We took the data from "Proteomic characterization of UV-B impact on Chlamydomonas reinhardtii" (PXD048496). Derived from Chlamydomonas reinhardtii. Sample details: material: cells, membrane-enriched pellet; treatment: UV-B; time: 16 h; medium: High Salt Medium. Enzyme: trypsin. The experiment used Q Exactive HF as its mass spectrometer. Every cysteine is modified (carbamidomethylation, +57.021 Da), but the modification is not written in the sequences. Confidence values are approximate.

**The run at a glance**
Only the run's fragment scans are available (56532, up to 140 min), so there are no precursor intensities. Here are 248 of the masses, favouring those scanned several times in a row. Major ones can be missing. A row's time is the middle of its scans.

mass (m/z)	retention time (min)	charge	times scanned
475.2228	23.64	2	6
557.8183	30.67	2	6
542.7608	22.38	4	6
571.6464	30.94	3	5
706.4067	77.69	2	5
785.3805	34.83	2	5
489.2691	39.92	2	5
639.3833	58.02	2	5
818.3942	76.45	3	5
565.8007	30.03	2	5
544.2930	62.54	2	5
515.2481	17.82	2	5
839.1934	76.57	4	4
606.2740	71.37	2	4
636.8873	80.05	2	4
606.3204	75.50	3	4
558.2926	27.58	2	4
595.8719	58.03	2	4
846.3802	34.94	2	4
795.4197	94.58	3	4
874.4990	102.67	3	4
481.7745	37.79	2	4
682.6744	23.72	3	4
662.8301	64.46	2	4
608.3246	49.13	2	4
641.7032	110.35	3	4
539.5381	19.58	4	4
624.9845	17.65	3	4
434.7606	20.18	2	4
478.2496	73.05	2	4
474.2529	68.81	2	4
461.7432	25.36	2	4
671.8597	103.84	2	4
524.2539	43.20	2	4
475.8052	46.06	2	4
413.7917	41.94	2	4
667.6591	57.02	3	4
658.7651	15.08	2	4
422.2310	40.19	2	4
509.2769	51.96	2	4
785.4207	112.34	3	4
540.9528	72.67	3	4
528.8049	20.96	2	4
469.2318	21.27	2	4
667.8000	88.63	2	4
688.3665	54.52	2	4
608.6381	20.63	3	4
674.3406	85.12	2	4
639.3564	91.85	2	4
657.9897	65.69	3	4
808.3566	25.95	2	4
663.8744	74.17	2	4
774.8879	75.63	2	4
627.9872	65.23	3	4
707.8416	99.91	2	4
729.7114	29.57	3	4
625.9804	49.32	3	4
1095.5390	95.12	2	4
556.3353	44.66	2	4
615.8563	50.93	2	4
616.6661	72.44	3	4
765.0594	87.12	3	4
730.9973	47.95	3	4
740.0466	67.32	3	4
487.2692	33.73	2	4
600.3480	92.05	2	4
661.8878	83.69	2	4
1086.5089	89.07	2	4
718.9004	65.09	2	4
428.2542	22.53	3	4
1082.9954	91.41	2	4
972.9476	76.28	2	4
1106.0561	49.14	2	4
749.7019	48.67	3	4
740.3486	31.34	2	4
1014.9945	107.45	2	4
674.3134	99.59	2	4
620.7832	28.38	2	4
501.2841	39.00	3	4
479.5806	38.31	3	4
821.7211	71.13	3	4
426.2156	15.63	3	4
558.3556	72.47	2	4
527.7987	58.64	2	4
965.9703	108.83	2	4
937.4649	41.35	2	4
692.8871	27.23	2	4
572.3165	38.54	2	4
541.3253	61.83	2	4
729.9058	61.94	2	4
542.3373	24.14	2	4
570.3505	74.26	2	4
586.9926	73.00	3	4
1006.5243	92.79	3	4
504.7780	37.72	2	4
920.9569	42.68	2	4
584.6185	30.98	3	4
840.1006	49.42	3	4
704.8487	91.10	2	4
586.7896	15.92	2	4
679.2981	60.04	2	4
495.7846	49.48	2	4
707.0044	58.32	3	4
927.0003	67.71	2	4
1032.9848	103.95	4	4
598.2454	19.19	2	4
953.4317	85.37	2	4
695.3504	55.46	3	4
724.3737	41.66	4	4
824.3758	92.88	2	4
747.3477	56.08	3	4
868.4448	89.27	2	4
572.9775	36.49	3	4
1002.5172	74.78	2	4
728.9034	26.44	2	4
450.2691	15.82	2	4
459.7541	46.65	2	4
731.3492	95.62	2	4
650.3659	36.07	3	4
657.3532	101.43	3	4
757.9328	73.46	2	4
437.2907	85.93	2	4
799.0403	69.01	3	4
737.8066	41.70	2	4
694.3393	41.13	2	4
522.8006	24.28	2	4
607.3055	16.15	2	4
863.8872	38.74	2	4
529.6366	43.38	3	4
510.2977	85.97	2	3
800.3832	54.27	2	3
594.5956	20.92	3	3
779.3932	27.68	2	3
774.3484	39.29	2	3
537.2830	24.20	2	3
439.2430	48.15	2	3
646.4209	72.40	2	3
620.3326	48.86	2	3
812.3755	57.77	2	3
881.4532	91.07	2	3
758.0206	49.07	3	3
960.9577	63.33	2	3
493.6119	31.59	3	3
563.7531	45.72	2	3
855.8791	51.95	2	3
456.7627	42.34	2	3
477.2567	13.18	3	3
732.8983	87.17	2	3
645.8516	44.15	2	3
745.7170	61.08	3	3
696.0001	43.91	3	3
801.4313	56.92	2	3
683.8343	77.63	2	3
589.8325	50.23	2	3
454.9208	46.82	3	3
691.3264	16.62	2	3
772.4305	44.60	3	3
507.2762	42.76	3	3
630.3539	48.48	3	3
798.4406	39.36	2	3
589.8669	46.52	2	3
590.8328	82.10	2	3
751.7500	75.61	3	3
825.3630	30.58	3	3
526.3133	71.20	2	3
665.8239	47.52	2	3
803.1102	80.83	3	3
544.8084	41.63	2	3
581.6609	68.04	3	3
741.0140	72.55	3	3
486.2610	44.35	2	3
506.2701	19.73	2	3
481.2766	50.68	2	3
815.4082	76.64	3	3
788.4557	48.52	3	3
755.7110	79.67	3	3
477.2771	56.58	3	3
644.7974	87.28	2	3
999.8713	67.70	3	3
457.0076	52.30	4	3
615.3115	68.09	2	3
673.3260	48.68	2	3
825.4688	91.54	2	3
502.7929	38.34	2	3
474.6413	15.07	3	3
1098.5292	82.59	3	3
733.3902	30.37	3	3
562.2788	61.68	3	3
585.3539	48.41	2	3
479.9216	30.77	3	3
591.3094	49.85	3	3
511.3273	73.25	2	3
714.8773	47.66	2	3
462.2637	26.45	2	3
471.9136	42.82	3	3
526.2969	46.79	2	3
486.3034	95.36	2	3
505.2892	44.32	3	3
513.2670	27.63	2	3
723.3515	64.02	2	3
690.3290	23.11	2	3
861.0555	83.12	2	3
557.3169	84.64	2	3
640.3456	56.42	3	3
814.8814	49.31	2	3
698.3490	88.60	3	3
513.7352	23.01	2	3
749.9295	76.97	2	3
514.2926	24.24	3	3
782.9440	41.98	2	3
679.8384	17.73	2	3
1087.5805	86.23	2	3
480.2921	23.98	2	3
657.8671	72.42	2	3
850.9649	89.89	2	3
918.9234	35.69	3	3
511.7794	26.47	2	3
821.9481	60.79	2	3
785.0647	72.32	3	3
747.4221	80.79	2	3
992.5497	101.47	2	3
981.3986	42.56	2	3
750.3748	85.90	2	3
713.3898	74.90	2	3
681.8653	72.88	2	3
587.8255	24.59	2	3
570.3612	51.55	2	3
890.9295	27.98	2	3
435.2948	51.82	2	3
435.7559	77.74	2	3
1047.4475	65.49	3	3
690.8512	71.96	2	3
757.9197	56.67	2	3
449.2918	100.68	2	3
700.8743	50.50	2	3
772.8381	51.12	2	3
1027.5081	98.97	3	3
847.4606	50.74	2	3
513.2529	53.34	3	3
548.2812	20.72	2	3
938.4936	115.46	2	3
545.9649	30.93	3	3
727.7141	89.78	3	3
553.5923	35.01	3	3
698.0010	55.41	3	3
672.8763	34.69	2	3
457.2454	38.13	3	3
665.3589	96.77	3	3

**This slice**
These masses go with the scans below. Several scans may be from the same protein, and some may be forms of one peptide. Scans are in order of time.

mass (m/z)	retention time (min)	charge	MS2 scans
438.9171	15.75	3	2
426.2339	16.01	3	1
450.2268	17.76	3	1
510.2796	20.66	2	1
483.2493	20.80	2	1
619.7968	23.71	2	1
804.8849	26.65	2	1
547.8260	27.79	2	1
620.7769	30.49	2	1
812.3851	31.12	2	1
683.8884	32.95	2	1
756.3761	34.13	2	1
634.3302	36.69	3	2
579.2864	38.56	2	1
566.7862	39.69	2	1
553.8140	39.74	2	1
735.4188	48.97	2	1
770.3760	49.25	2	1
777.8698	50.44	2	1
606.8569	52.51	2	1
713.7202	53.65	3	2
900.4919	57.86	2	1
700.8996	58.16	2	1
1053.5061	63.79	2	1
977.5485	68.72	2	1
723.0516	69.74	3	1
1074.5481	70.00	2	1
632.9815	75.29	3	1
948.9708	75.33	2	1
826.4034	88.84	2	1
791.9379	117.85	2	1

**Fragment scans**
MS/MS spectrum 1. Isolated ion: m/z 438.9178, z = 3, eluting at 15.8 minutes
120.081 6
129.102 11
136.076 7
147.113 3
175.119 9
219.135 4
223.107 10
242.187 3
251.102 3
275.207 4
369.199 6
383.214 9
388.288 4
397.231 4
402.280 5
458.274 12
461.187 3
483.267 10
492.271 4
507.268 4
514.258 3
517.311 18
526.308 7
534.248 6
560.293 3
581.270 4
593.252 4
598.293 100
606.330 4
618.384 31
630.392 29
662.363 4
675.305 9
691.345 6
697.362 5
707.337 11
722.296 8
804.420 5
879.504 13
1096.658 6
Candidates, best first:
  (+27.99)-LRANDVTELKK: moderate, 80%
From: Uncharacterized protein (CHLRE_14g630847v5, A8IUU3), if the peptide is right
Fragment assignments: b5 = 598.29, y5 = 618.38, y1-H2O = 129.10, b4 = 483.27, b6 = 697.36, y2 = 275.21, b5-NH3 = 581.27, y3 = 388.29, int LK = 242.19, y1 = 147.11

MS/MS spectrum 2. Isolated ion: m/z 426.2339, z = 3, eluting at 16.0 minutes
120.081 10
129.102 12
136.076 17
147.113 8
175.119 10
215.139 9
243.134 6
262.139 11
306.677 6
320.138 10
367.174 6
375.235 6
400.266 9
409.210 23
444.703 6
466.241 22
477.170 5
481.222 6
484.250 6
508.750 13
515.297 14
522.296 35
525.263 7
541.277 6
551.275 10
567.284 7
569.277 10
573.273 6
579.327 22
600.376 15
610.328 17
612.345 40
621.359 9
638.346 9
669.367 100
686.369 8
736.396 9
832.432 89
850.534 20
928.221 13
Candidates, best first:
  EKVNNAVLFDK: strong, 85%
From: 40S ribosomal protein S25 (CHLRE_08g382500v5, A8IZ36)
Fragment assignments: y4 = 522.30, y3 = 409.21, y1-H2O = 129.10, y2 = 262.14, Imm-F = 120.08, y5 = 621.36, y1 = 147.11, b5-H2O = 567.28

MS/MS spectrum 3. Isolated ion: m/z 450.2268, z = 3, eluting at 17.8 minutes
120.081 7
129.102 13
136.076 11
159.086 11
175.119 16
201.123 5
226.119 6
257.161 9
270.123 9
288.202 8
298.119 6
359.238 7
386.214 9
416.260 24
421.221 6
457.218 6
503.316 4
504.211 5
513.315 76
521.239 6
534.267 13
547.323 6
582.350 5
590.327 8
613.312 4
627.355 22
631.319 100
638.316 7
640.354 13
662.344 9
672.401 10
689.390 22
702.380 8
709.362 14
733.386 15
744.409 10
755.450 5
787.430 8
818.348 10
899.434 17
Candidates, best first:
  EWYDKNPGAIR: very strong, 99%
From: Uncharacterized protein (CHLRE_14g630847v5, A8IUU3)
Fragment assignments: y5 = 513.32, y4 = 416.26, y6 = 627.36, y1 = 175.12, Imm-Y = 136.08, b6-H2O = 818.35, y5++ = 257.16, y2 = 288.20, y3 = 359.24, int PGA = 226.12, b2-H2O = 298.12, y7 = 755.45

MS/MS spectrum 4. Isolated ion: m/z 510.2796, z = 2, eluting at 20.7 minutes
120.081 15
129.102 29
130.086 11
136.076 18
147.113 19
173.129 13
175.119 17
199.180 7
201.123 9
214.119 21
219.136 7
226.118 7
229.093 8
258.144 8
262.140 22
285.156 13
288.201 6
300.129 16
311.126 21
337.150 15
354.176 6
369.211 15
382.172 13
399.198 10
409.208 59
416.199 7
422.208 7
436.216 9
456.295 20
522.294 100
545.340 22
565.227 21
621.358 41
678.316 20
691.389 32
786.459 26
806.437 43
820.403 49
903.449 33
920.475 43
Compared with scan 2, this peptide measures about 257.14 Da lighter. The peaks in common include scan 2's y1, y2, y3, y4 and y5.
Candidates, best first:
  VNNAVLFDK: very strong, 99%
From: 40S ribosomal protein S25 (CHLRE_08g382500v5, A8IZ36)
Fragment assignments: y4 = 522.29, y3 = 409.21, y7 = 806.44, y8 = 920.48, y5 = 621.36, y8-NH3 = 903.45, y1-H2O = 129.10, y2 = 262.14, b2 = 214.12, y1 = 147.11, int NNA = 300.13, Imm-F = 120.08, b4-NH3 = 382.17, int NAV = 285.16, y1-NH3 = 130.09, b4 = 399.20, int NN = 229.09

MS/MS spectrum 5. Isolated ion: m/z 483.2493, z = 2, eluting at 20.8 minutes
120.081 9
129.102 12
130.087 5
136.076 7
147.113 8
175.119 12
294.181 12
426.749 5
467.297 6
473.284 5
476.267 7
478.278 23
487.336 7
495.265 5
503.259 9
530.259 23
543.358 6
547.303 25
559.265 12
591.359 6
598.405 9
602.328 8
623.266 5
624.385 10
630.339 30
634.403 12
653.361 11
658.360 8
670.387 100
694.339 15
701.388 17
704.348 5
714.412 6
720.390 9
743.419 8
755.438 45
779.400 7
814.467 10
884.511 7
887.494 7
Candidates, best first:
  SAIM(+15.99)AMGLR: strong, 90%
From: Uncharacterized protein (CHLRE_14g630847v5, A8IUU3)
Fragment assignments: y6-CH4SO = 630.34, y5 = 547.30, y6 = 694.34, y1 = 175.12, y7-CH4SO = 743.42, y4 = 476.27

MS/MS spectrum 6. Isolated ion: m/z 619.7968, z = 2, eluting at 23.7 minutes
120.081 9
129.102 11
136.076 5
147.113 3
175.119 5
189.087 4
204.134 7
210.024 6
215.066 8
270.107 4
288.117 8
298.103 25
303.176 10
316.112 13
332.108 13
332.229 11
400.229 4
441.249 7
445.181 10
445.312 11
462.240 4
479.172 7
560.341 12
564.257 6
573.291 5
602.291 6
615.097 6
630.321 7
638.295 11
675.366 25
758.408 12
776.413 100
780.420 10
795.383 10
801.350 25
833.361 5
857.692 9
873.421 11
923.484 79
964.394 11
Candidates, best first:
  (+42.01)-GDTFTDDLKGK: very strong, 99%
From: Lupus La protein (CHLRE_17g724200v5, A0A2K3CQH8)
Fragment assignments: y7 = 776.41, y8 = 923.48, b3-H2O = 298.10, y6 = 675.37, int TDD = 332.11, b3 = 316.11, y5 = 560.34, y7-H2O = 758.41, y3 = 332.23, y1-H2O = 129.10, y4 = 445.31, Imm-F = 120.08, b2 = 215.07, a3 = 288.12, y2 = 204.13, y8++ = 462.24, y1 = 147.11

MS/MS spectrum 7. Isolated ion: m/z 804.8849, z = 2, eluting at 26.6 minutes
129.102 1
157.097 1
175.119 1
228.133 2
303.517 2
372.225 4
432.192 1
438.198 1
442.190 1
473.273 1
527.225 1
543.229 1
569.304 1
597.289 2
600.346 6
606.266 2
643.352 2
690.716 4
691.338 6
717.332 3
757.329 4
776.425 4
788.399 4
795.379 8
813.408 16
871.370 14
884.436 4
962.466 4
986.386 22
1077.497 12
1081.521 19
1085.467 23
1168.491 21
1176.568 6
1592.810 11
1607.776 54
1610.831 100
Candidates, best first:
  (-17.03)-QQPTWTAPQDTPAGK: strong, 90%
From: Pherophorin domain-containing protein (CHLRE_12g549000v5, A8IYF5)
Fragment assignments: y8 = 813.41, y9 = 884.44, y4 = 372.23, b5-H2O = 606.27, y1-H2O = 129.10, y5 = 473.27, b4 = 438.20
Another precursor seems to contribute: GVAFM(+15.99)VDNCSYTAR, 2+, precursor 803.85. Ions: b2 = 157.10, y1 = 175.12, b3 = 228.13, y6 = 757.33, y7 = 871.37, y9 = 1085.47

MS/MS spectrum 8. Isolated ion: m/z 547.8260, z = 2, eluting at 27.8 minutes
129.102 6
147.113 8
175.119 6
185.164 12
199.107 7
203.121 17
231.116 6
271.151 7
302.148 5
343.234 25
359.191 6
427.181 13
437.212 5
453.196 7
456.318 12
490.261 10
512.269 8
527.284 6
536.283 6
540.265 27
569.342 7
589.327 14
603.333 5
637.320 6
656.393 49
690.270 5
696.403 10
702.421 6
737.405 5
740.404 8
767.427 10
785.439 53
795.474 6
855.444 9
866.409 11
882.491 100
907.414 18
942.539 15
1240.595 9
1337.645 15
Candidates, best first:
  IVPEAELPVK: very strong, 99%
From: serine--tRNA ligase (CHLRE_02g082877v5, A0A2K3E0P9)
Fragment assignments: y8 = 882.49, y7 = 785.44, y6 = 656.39, int PEAEL = 540.27, y3 = 343.23, int PEAE = 427.18, a2 = 185.16, y4 = 456.32, y7-H2O = 767.43, y1 = 147.11, int PEAELP = 637.32, y1-H2O = 129.10
Another precursor seems to contribute: GPFVADHLLK, 2+, precursor 548.81. Ions: b3 = 302.15, y6 = 696.40, y7 = 795.47, y8 = 942.54

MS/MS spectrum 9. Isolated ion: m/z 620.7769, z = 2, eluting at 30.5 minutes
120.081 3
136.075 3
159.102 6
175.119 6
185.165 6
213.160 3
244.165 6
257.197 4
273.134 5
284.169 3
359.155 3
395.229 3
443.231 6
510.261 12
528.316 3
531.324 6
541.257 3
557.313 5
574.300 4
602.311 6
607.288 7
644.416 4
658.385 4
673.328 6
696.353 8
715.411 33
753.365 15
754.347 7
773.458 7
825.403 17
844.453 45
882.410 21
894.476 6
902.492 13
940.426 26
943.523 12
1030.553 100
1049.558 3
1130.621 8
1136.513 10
Candidates, best first:
  NWDESVDTFK: very strong, 99%
From: Prostaglandin E synthase 2 (CHLRE_07g319100v5, A0A2K3DIW8)
Fragment assignments: y8 = 940.43, y7 = 825.40, y4 = 510.26, y6 = 696.35, a2 = 273.13, Imm-F = 120.08, y3 = 395.23

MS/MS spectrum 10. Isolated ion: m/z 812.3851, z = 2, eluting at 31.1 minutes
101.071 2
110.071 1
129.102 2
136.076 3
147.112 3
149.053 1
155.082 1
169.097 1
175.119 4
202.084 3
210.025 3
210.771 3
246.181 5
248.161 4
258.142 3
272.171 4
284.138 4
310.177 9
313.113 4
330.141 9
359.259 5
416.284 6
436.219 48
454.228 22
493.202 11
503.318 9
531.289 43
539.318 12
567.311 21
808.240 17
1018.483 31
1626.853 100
Candidates, best first:
  SNQYLEETQPWTK: very strong, 99%
From: methionine--tRNA ligase (CHLRE_12g487100v5, A0A2K3D2C1)
Fragment assignments: y7-H2O++ = 436.22, y4 = 531.29, y8 = 1018.48, b4 = 493.20, b3 = 330.14, int PW = 284.14, y2 = 248.16, b3-NH3 = 313.11, Imm-Y = 136.08, b2 = 202.08, y1 = 147.11, y1-H2O = 129.10, Imm-Q = 101.07

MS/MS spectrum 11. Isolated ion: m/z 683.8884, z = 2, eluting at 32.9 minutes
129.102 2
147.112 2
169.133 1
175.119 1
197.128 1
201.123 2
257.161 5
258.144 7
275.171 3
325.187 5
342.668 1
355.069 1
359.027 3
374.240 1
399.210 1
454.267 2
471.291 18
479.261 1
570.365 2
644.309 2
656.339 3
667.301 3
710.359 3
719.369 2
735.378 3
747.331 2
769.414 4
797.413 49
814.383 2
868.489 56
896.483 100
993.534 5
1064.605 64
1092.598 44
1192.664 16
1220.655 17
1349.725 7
Candidates, best first:
  (+27.99)-RLEQELVPVQK: weak, 50%
From: Maintenance of Photosystem II under High light 2 C-terminal domain-containing protein (CHLRE_06g256250v5, A8HY43), if the peptide is right
Fragment assignments: b7 = 896.48, a9 = 1064.61, a7 = 868.49, b6 = 797.41, b9 = 1092.60, y4 = 471.29, b10 = 1220.66, a10 = 1192.66, y2-NH3 = 258.14, b8 = 993.53, int PVQ = 325.19, y2-H2O = 257.16, a6 = 769.41, y2 = 275.17, b5-NH3 = 667.30, y1-H2O = 129.10, y4-NH3 = 454.27, y1 = 147.11, y5 = 570.37, b6++ = 399.21, int VP = 197.13, int VP-CO = 169.13, y3 = 374.24, b5++ = 342.67

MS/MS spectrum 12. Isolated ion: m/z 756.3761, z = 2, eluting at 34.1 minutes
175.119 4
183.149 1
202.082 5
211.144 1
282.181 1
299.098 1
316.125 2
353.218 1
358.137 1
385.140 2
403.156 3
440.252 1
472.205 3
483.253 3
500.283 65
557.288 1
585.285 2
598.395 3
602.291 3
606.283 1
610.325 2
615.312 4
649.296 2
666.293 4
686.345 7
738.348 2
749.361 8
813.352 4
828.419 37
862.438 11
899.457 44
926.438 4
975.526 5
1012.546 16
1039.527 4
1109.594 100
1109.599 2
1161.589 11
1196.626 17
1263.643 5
Candidates, best first:
  NSNSPLAAAADPLDR: very strong, 99%
From: Uncharacterized protein (CHLRE_14g630847v5, A8IUU3)
Fragment assignments: y11 = 1109.59, y4 = 500.28, y9 = 899.46, y8 = 828.42, y12 = 1196.63, y10 = 1012.55, y6 = 686.35, b2 = 202.08, y5 = 615.31, y1 = 175.12, b4 = 403.16, y4-NH3 = 483.25, b3 = 316.13, b8-NH3 = 738.35, int PLA = 282.18, int PL-CO = 183.15, b3-NH3 = 299.10, int PL = 211.14, int PLAA = 353.22
Another precursor seems to contribute: SPTGEIIFGGETM(+15.99)R, 2+, precursor 755.86. Ions: b5 = 472.21, b6 = 585.29, y7 = 813.35, y8 = 926.44, y9 = 1039.53

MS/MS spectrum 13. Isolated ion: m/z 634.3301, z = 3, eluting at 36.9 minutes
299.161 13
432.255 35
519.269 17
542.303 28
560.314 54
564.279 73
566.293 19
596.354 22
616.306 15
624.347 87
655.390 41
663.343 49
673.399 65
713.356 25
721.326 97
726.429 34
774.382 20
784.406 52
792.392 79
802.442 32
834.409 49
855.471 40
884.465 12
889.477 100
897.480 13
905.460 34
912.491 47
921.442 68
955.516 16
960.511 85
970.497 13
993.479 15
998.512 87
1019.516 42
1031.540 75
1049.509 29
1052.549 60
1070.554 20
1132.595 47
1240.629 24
Candidates, best first:
  AVQTPSNATAASELQSLGR: strong, 90%
From: Uncharacterized protein (CHLRE_14g630847v5, A8IUU3)
Fragment assignments: y8 = 889.48, y9 = 960.51, y10 = 1031.54, y6 = 673.40, y5 = 560.31, y11 = 1132.60, y6-H2O = 655.39, y4 = 432.26, y7 = 802.44, y5-H2O = 542.30, b6-H2O = 566.29

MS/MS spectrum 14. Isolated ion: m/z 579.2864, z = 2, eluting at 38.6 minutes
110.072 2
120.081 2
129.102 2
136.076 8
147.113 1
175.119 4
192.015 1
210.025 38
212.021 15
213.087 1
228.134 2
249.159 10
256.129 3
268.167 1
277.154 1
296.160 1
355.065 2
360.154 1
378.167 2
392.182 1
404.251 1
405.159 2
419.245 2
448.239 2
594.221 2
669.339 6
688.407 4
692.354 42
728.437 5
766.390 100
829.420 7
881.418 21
Candidates, best first:
  YIDPSYMIR: very strong, 99%
From: Phosphofructokinase domain-containing protein (CHLRE_12g553250v5, A8IYM0)
Fragment assignments: y6 = 766.39, y7 = 881.42, a2 = 249.16, Imm-Y = 136.08, y5 = 669.34, y1 = 175.12, y3 = 419.25, b2 = 277.15, int DP = 213.09, b3 = 392.18

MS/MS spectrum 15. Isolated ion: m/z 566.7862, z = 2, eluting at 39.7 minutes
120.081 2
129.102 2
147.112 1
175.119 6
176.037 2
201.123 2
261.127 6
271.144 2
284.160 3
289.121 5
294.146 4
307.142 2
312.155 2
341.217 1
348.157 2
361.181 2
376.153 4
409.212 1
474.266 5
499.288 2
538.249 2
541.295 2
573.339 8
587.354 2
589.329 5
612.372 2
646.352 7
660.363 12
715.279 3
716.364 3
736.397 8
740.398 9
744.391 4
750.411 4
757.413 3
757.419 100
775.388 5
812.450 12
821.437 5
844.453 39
Candidates, best first:
  (+27.99)-M(+15.99)ISPSVLADR: strong, 90%
From: 40S ribosomal protein S25 (CHLRE_08g382500v5, A8IZ36)
Fragment assignments: y7 = 757.42, y8 = 844.45, y6 = 660.36, y7-NH3 = 740.40, y5 = 573.34, a2 = 261.13, y1 = 175.12, y4 = 474.27, b2 = 289.12, b3 = 376.15, int PSV = 284.16, y3 = 361.18, b3-CH4SO = 312.16, b1 = 176.04, a3 = 348.16, int IS = 201.12

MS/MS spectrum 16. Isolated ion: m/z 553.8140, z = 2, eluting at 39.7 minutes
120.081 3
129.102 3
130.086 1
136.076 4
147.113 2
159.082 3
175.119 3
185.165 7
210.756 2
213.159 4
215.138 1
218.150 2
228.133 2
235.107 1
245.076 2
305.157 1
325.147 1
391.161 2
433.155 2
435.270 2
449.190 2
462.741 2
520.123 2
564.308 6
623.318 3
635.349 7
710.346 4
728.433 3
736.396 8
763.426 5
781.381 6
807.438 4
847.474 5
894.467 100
Candidates, best first:
  LVSATAELFR: very strong, 99%
From: Ubiquitin carboxyl-terminal hydrolase (CHLRE_17g726050v5, A0A2K3CQM1)
Fragment assignments: y8 = 894.47, y6 = 736.40, a2 = 185.17, y5 = 635.35, y4 = 564.31, y7 = 807.44, b2 = 213.16, y1 = 175.12, Imm-F = 120.08, y3 = 435.27, y2-NH3 = 305.16

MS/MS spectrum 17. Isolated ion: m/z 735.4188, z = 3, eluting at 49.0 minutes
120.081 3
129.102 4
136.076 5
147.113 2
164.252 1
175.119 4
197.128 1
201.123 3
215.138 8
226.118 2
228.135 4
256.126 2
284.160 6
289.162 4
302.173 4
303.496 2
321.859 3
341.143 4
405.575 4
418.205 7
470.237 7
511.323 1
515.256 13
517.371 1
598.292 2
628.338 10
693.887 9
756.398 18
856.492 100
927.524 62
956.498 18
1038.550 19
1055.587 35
Candidates, best first: unknown

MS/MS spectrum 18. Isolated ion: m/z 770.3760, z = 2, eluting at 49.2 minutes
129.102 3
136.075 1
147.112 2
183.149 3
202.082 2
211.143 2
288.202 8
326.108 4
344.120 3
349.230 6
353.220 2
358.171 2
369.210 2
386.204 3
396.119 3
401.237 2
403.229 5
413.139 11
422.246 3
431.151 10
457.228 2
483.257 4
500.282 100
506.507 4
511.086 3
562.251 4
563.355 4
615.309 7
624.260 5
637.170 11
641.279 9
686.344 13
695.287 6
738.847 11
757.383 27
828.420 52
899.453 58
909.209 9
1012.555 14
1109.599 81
Relative to scan 12, the neutral mass is about 28.00 Da heavier. The peaks in common include that scan's y4, y5, y6, y8, y9 and y11. Shifted by that mass: scan 12's b3 to 344.12, b4 to 431.15.
Candidates, best first:
  (+27.99)-NSNSPLAAAADPLDR: moderate, 75%
From: Uncharacterized protein (CHLRE_14g630847v5, A8IUU3), if the peptide is right
Fragment assignments: y4 = 500.28, y11 = 1109.60, y9 = 899.45, y8 = 828.42, y7 = 757.38, y6 = 686.34, b4-H2O = 413.14, b4 = 431.15, y5 = 615.31, b6-NH3 = 624.26, y3 = 403.23, y4-NH3 = 483.26, b3-H2O = 326.11, b3 = 344.12, int PL-CO = 183.15, y3-NH3 = 386.20, int PL = 211.14, int SPLA = 369.21, int PLAA = 353.22, a2 = 202.08

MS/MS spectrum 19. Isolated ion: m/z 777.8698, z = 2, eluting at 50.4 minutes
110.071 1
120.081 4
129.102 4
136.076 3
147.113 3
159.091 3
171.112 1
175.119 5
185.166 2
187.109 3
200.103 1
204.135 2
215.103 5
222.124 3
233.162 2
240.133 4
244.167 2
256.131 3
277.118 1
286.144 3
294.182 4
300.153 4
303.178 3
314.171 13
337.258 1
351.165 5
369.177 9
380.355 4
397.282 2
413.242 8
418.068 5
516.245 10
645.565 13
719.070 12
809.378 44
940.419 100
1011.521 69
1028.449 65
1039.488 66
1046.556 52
Candidates, best first:
  (-17.03)-QKEFVMTEFEQR: very strong, 99%
From: Eukaryotic translation initiation factor 5B (CHLRE_02g078100v5, A0A2K3E0D8)
Fragment assignments: y7 = 940.42, y8 = 1039.49, y6 = 809.38, b4 = 516.25, b3 = 369.18, b3-H2O = 351.17, y1 = 175.12, Imm-F = 120.08, b2 = 240.13, b2-H2O = 222.12, y2 = 303.18, int EF = 277.12

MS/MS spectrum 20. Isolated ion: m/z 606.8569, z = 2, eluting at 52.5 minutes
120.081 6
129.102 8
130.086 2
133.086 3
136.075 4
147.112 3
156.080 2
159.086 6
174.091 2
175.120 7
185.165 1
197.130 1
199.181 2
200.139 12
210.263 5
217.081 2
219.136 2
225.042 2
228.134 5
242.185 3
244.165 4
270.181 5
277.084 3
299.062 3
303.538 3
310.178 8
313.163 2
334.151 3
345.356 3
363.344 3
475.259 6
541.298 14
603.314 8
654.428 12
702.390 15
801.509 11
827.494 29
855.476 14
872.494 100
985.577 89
Candidates, best first:
  NILGLVQGATAR: very strong, 99%
From: Uncharacterized protein (CHLRE_09g414200v5, A8J4X1)
Fragment assignments: y9 = 872.49, y10 = 985.58, y7 = 702.39, y9-NH3 = 855.48, a2 = 200.14, y6 = 603.31, y1 = 175.12, y5 = 475.26, b2 = 228.13, int GLV = 270.18

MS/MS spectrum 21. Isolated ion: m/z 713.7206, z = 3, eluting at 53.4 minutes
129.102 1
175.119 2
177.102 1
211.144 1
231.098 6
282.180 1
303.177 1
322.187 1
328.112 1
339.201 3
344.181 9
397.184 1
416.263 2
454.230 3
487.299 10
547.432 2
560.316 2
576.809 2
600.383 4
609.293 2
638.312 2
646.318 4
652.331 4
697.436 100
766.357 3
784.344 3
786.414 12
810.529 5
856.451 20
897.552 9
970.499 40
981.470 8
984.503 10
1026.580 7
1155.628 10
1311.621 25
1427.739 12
Candidates, best first:
  GFEKPSPIQEESIPIALAGR: very strong, 99%
From: RNA helicase (CHLRE_04g223850v5, A8IT25)
Fragment assignments: y7 = 697.44, b12-H2O = 1311.62, b8 = 856.45, y5 = 487.30, y11 = 1155.63, b9 = 984.50, y9 = 897.55, y10 = 1026.58, y8 = 810.53, b6 = 646.32, int PSPIQE = 652.33, y6 = 600.38, int PIQ = 339.20, y4 = 416.26, y1 = 175.12, int PIA = 282.18, a2 = 177.10, int PI = 211.14, y3 = 303.18
Another precursor seems to contribute: TELLPSPEVQWK, 2+, precursor 713.88. Ions: b2 = 231.10, b3 = 344.18, y4 = 560.32, y6 = 786.41, y8 = 970.50

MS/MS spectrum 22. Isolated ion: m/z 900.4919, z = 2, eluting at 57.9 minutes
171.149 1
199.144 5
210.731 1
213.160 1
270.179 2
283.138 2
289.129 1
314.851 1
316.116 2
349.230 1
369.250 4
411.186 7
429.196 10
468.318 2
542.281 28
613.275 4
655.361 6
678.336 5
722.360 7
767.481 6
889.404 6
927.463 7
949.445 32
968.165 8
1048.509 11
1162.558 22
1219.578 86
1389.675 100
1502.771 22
Candidates, best first:
  VVVLGLGNVNNAQEFAR: very strong, 99%
From: Uncharacterized protein (CHLRE_17g697050v5, A8IQW5)
Fragment assignments: y13 = 1389.68, y11 = 1219.58, y8 = 949.45, y10 = 1162.56, y14 = 1502.77, y9 = 1048.51, b2 = 199.14, int VVLG = 369.25, int VLG = 270.18, b5 = 468.32, a2 = 171.15, int VL = 213.16

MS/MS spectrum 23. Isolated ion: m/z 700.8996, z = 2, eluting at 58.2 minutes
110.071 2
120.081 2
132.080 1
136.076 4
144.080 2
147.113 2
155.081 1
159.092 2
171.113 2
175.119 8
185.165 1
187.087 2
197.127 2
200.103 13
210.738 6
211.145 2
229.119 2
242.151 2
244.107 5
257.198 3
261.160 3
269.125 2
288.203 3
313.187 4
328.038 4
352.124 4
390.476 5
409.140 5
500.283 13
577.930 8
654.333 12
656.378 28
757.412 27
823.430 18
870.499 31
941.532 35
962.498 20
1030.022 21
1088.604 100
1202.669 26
Candidates, best first:
  AQIFALTGVPVER: very strong, 99%
From: Ubiquitin carboxyl-terminal hydrolase (CHLRE_17g726050v5, A0A2K3CQM1)
Fragment assignments: y10 = 1088.60, y9 = 941.53, y8 = 870.50, y6 = 656.38, y7 = 757.41, b2 = 200.10, y4 = 500.28, y1 = 175.12, b3 = 313.19, int IF = 261.16, Imm-F = 120.08, int QI = 242.15, int VE = 229.12, int VP = 197.13

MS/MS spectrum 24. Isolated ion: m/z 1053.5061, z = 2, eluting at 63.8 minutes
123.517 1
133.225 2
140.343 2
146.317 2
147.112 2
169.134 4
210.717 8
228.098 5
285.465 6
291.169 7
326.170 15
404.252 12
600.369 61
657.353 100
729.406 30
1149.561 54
Candidates, best first:
  ASSGDPVEITSM(+15.99)WEPVLGSK: strong, 90%
From: Uncharacterized protein (CHLRE_17g697050v5, A8IQW5)
Fragment assignments: y6 = 600.37, y10 = 1149.56, y7 = 729.41, int PVE = 326.17, y4 = 404.25, y3 = 291.17, b3-H2O = 228.10, y1 = 147.11

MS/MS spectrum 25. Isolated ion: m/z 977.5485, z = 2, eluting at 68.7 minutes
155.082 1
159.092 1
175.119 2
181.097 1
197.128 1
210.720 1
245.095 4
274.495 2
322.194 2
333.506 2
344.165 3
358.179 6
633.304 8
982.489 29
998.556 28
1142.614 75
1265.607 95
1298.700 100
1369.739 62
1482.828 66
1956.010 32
Candidates, best first:
  LLPM(+15.99)LAGVGSPGTIQEVVR with an M+1 precursor: strong, 90%
From: Uncharacterized protein (CHLRE_17g697050v5, A8IQW5)
Fragment assignments: y13 = 1298.70, y11 = 1142.61, y15 = 1482.83, y14 = 1369.74, y9 = 998.56, int LPM(+15.99) = 358.18, int PM(+15.99) = 245.10, y1 = 175.12, int PG = 155.08

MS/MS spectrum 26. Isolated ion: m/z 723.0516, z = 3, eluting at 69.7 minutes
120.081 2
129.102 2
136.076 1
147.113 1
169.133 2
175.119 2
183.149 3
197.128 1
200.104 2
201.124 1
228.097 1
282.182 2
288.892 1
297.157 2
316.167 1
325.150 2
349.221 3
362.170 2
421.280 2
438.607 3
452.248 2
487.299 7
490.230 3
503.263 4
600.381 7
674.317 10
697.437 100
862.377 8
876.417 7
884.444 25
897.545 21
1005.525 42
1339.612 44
Candidates, best first:
  (+27.99)-GFEKPSPIQEESIPIALAGR: very weak, 35%
From: RNA helicase (CHLRE_04g223850v5, A8IT25), if the peptide is right
Fragment assignments: y7 = 697.44, b12-H2O = 1339.61, b8 = 884.44, y9 = 897.55, b6 = 674.32, y6 = 600.38, y5 = 487.30, y7++ = 349.22, b4 = 490.23, y1 = 175.12, Imm-F = 120.08, int PIA = 282.18, int SI = 201.12

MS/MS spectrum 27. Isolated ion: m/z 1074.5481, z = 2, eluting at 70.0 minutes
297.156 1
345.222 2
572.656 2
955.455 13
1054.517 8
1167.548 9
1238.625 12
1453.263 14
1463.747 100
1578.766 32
Candidates, best first:
  ALGNTLDPQALVSTYGSDAVR: strong, 90%
From: methionine--tRNA ligase (CHLRE_12g487100v5, A0A2K3D2C1)
Fragment assignments: y14 = 1463.75, y15 = 1578.77, y9 = 955.46, y12 = 1238.63, y10 = 1054.52, y3 = 345.22, int PQA = 297.16

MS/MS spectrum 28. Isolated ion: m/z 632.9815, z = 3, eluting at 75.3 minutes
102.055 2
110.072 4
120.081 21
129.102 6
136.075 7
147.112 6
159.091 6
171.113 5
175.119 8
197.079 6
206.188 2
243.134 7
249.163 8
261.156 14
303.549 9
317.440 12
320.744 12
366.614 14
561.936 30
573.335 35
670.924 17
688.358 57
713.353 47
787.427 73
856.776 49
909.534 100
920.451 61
Candidates, best first:
  VALYDTANDFVDGALAGGK: strong, 90%
From: Prostaglandin E synthase 2 (CHLRE_07g319100v5, A0A2K3DIW8)
Fragment assignments: y9 = 787.43, y8 = 688.36, y7 = 573.34, Imm-F = 120.08, y3 = 261.16, Imm-Y = 136.08, y1 = 147.11, y1-H2O = 129.10, b2 = 171.11

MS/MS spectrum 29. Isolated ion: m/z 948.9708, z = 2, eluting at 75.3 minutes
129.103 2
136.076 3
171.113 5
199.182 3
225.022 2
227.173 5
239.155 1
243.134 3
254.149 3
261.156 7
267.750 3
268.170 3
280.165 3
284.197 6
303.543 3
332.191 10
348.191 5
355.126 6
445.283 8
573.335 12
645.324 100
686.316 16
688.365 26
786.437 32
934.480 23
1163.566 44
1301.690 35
The same neutral mass as scan 28, at another charge and at about the same time. Shared peaks include that scan's b2, y3, y7 and y8.
Candidates, best first:
  VALYDTANDFVDGALAGGK: strong, 90%
From: Prostaglandin E synthase 2 (CHLRE_07g319100v5, A0A2K3DIW8)
Fragment assignments: b6-H2O = 645.32, y12 = 1163.57, y8 = 688.37, y7 = 573.34, y4 = 332.19, y5 = 445.28, y3 = 261.16, b3 = 284.20, int ALY = 348.19, b2 = 171.11, Imm-Y = 136.08, y1-H2O = 129.10

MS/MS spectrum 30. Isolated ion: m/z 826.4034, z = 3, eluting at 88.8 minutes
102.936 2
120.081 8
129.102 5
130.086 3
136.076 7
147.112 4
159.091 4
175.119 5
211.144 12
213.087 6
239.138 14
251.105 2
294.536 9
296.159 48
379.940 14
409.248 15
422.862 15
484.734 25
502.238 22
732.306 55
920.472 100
Candidates, best first: unassigned

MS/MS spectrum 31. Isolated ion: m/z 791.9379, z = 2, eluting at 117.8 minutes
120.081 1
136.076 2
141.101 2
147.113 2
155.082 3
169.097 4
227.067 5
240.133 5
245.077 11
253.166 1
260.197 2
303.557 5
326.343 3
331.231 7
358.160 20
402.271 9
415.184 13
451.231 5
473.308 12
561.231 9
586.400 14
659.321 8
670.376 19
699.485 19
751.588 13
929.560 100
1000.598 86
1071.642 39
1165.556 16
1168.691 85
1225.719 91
Candidates, best first:
  (+27.99)-SELGPAATELLAAALK: strong, 90%
From: Uncharacterized protein (CHLRE_14g630847v5, A8IUU3)
Fragment assignments: y9 = 929.56, y13 = 1225.72, y10 = 1000.60, y12 = 1168.69, y11 = 1071.64, b3 = 358.16, y7 = 699.49, y6 = 586.40, b4 = 415.18, y5 = 473.31, b2 = 245.08, y4 = 402.27, y3 = 331.23, int PAA = 240.13, b2-H2O = 227.07, int PA = 169.10, int GP = 155.08, y2 = 260.20, int PA-CO = 141.10, y1 = 147.11

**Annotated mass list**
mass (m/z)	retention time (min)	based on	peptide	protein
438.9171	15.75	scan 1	(+27.99)-LRANDVTELKK (uncertain)	Uncharacterized protein (A8IUU3), if the peptide is right
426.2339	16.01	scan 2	EKVNNAVLFDK	40S ribosomal protein S25 (A8IZ36)
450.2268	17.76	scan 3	EWYDKNPGAIR	Uncharacterized protein (A8IUU3)
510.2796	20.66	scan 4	VNNAVLFDK	40S ribosomal protein S25 (A8IZ36)
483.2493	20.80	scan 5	SAIM(+15.99)AMGLR	Uncharacterized protein (A8IUU3)
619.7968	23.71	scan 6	(+42.01)-GDTFTDDLKGK	Lupus La protein (A0A2K3CQH8)
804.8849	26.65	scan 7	(-17.03)-QQPTWTAPQDTPAGK	Pherophorin domain-containing protein (A8IYF5)
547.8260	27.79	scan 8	IVPEAELPVK	serine--tRNA ligase (A0A2K3E0P9)
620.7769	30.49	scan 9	NWDESVDTFK	Prostaglandin E synthase 2 (A0A2K3DIW8)
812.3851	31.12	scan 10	SNQYLEETQPWTK	methionine--tRNA ligase (A0A2K3D2C1)
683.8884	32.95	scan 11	(+27.99)-RLEQELVPVQK (only a guess)	Maintenance of Photosystem II under High light 2 C-terminal domain-containing protein (A8HY43), if the peptide is right
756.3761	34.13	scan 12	NSNSPLAAAADPLDR	Uncharacterized protein (A8IUU3)
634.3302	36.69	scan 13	AVQTPSNATAASELQSLGR	Uncharacterized protein (A8IUU3)
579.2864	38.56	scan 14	YIDPSYMIR	Phosphofructokinase domain-containing protein (A8IYM0)
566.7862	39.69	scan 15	(+27.99)-M(+15.99)ISPSVLADR	40S ribosomal protein S25 (A8IZ36)
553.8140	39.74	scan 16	LVSATAELFR	Ubiquitin carboxyl-terminal hydrolase (A0A2K3CQM1)
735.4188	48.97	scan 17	no label	-
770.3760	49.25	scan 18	(+27.99)-NSNSPLAAAADPLDR (uncertain)	Uncharacterized protein (A8IUU3), if the peptide is right
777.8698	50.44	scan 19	(-17.03)-QKEFVMTEFEQR	Eukaryotic translation initiation factor 5B (A0A2K3E0D8)
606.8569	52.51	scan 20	NILGLVQGATAR	Uncharacterized protein (A8J4X1)
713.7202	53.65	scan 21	GFEKPSPIQEESIPIALAGR	RNA helicase (A8IT25)
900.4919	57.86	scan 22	VVVLGLGNVNNAQEFAR	Uncharacterized protein (A8IQW5)
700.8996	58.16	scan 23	AQIFALTGVPVER	Ubiquitin carboxyl-terminal hydrolase (A0A2K3CQM1)
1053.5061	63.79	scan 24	ASSGDPVEITSM(+15.99)WEPVLGSK	Uncharacterized protein (A8IQW5)
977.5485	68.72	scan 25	LLPM(+15.99)LAGVGSPGTIQEVVR with an M+1 precursor	Uncharacterized protein (A8IQW5)
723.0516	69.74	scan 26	(+27.99)-GFEKPSPIQEESIPIALAGR (only a guess)	RNA helicase (A8IT25), if the peptide is right
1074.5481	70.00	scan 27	ALGNTLDPQALVSTYGSDAVR	methionine--tRNA ligase (A0A2K3D2C1)
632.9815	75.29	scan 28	VALYDTANDFVDGALAGGK	Prostaglandin E synthase 2 (A0A2K3DIW8)
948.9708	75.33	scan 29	VALYDTANDFVDGALAGGK	Prostaglandin E synthase 2 (A0A2K3DIW8)
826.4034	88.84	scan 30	no label	-
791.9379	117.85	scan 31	(+27.99)-SELGPAATELLAAALK	Uncharacterized protein (A8IUU3)

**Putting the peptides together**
- Scans 2, 4 and 15: 3 peptides of 40S ribosomal protein S25 (CHLRE_08g382500v5, A8IZ36). These scans cover residues 34-44 and 59-68 of its 107 residues.
- Scans 3, 5, 12, 13 and 31: 5 peptides of Uncharacterized protein (CHLRE_14g630847v5, A8IUU3). These scans cover residues 39-57, 114-128, 236-246, 282-290 and 363-378 of its 399 residues. Scans 1 and 18 may belong here too.
- Scans 9, 28 and 29: 2 peptides of Prostaglandin E synthase 2 (CHLRE_07g319100v5, A0A2K3DIW8). These scans cover residues 267-276 and 319-337 of its 400 residues.
- Scans 10 and 27: 2 peptides of methionine--tRNA ligase (CHLRE_12g487100v5, A0A2K3D2C1). These scans cover residues 390-410 and 508-520 of its 654 residues.
- Scans 16 and 23: 2 peptides of Ubiquitin carboxyl-terminal hydrolase (CHLRE_17g726050v5, A0A2K3CQM1). These scans cover residues 31-43 and 151-160 of its 515 residues.
- Scans 22, 24 and 25: 3 peptides of Uncharacterized protein (CHLRE_17g697050v5, A8IQW5). These scans cover residues 53-72, 107-123 and 162-180 of its 301 residues.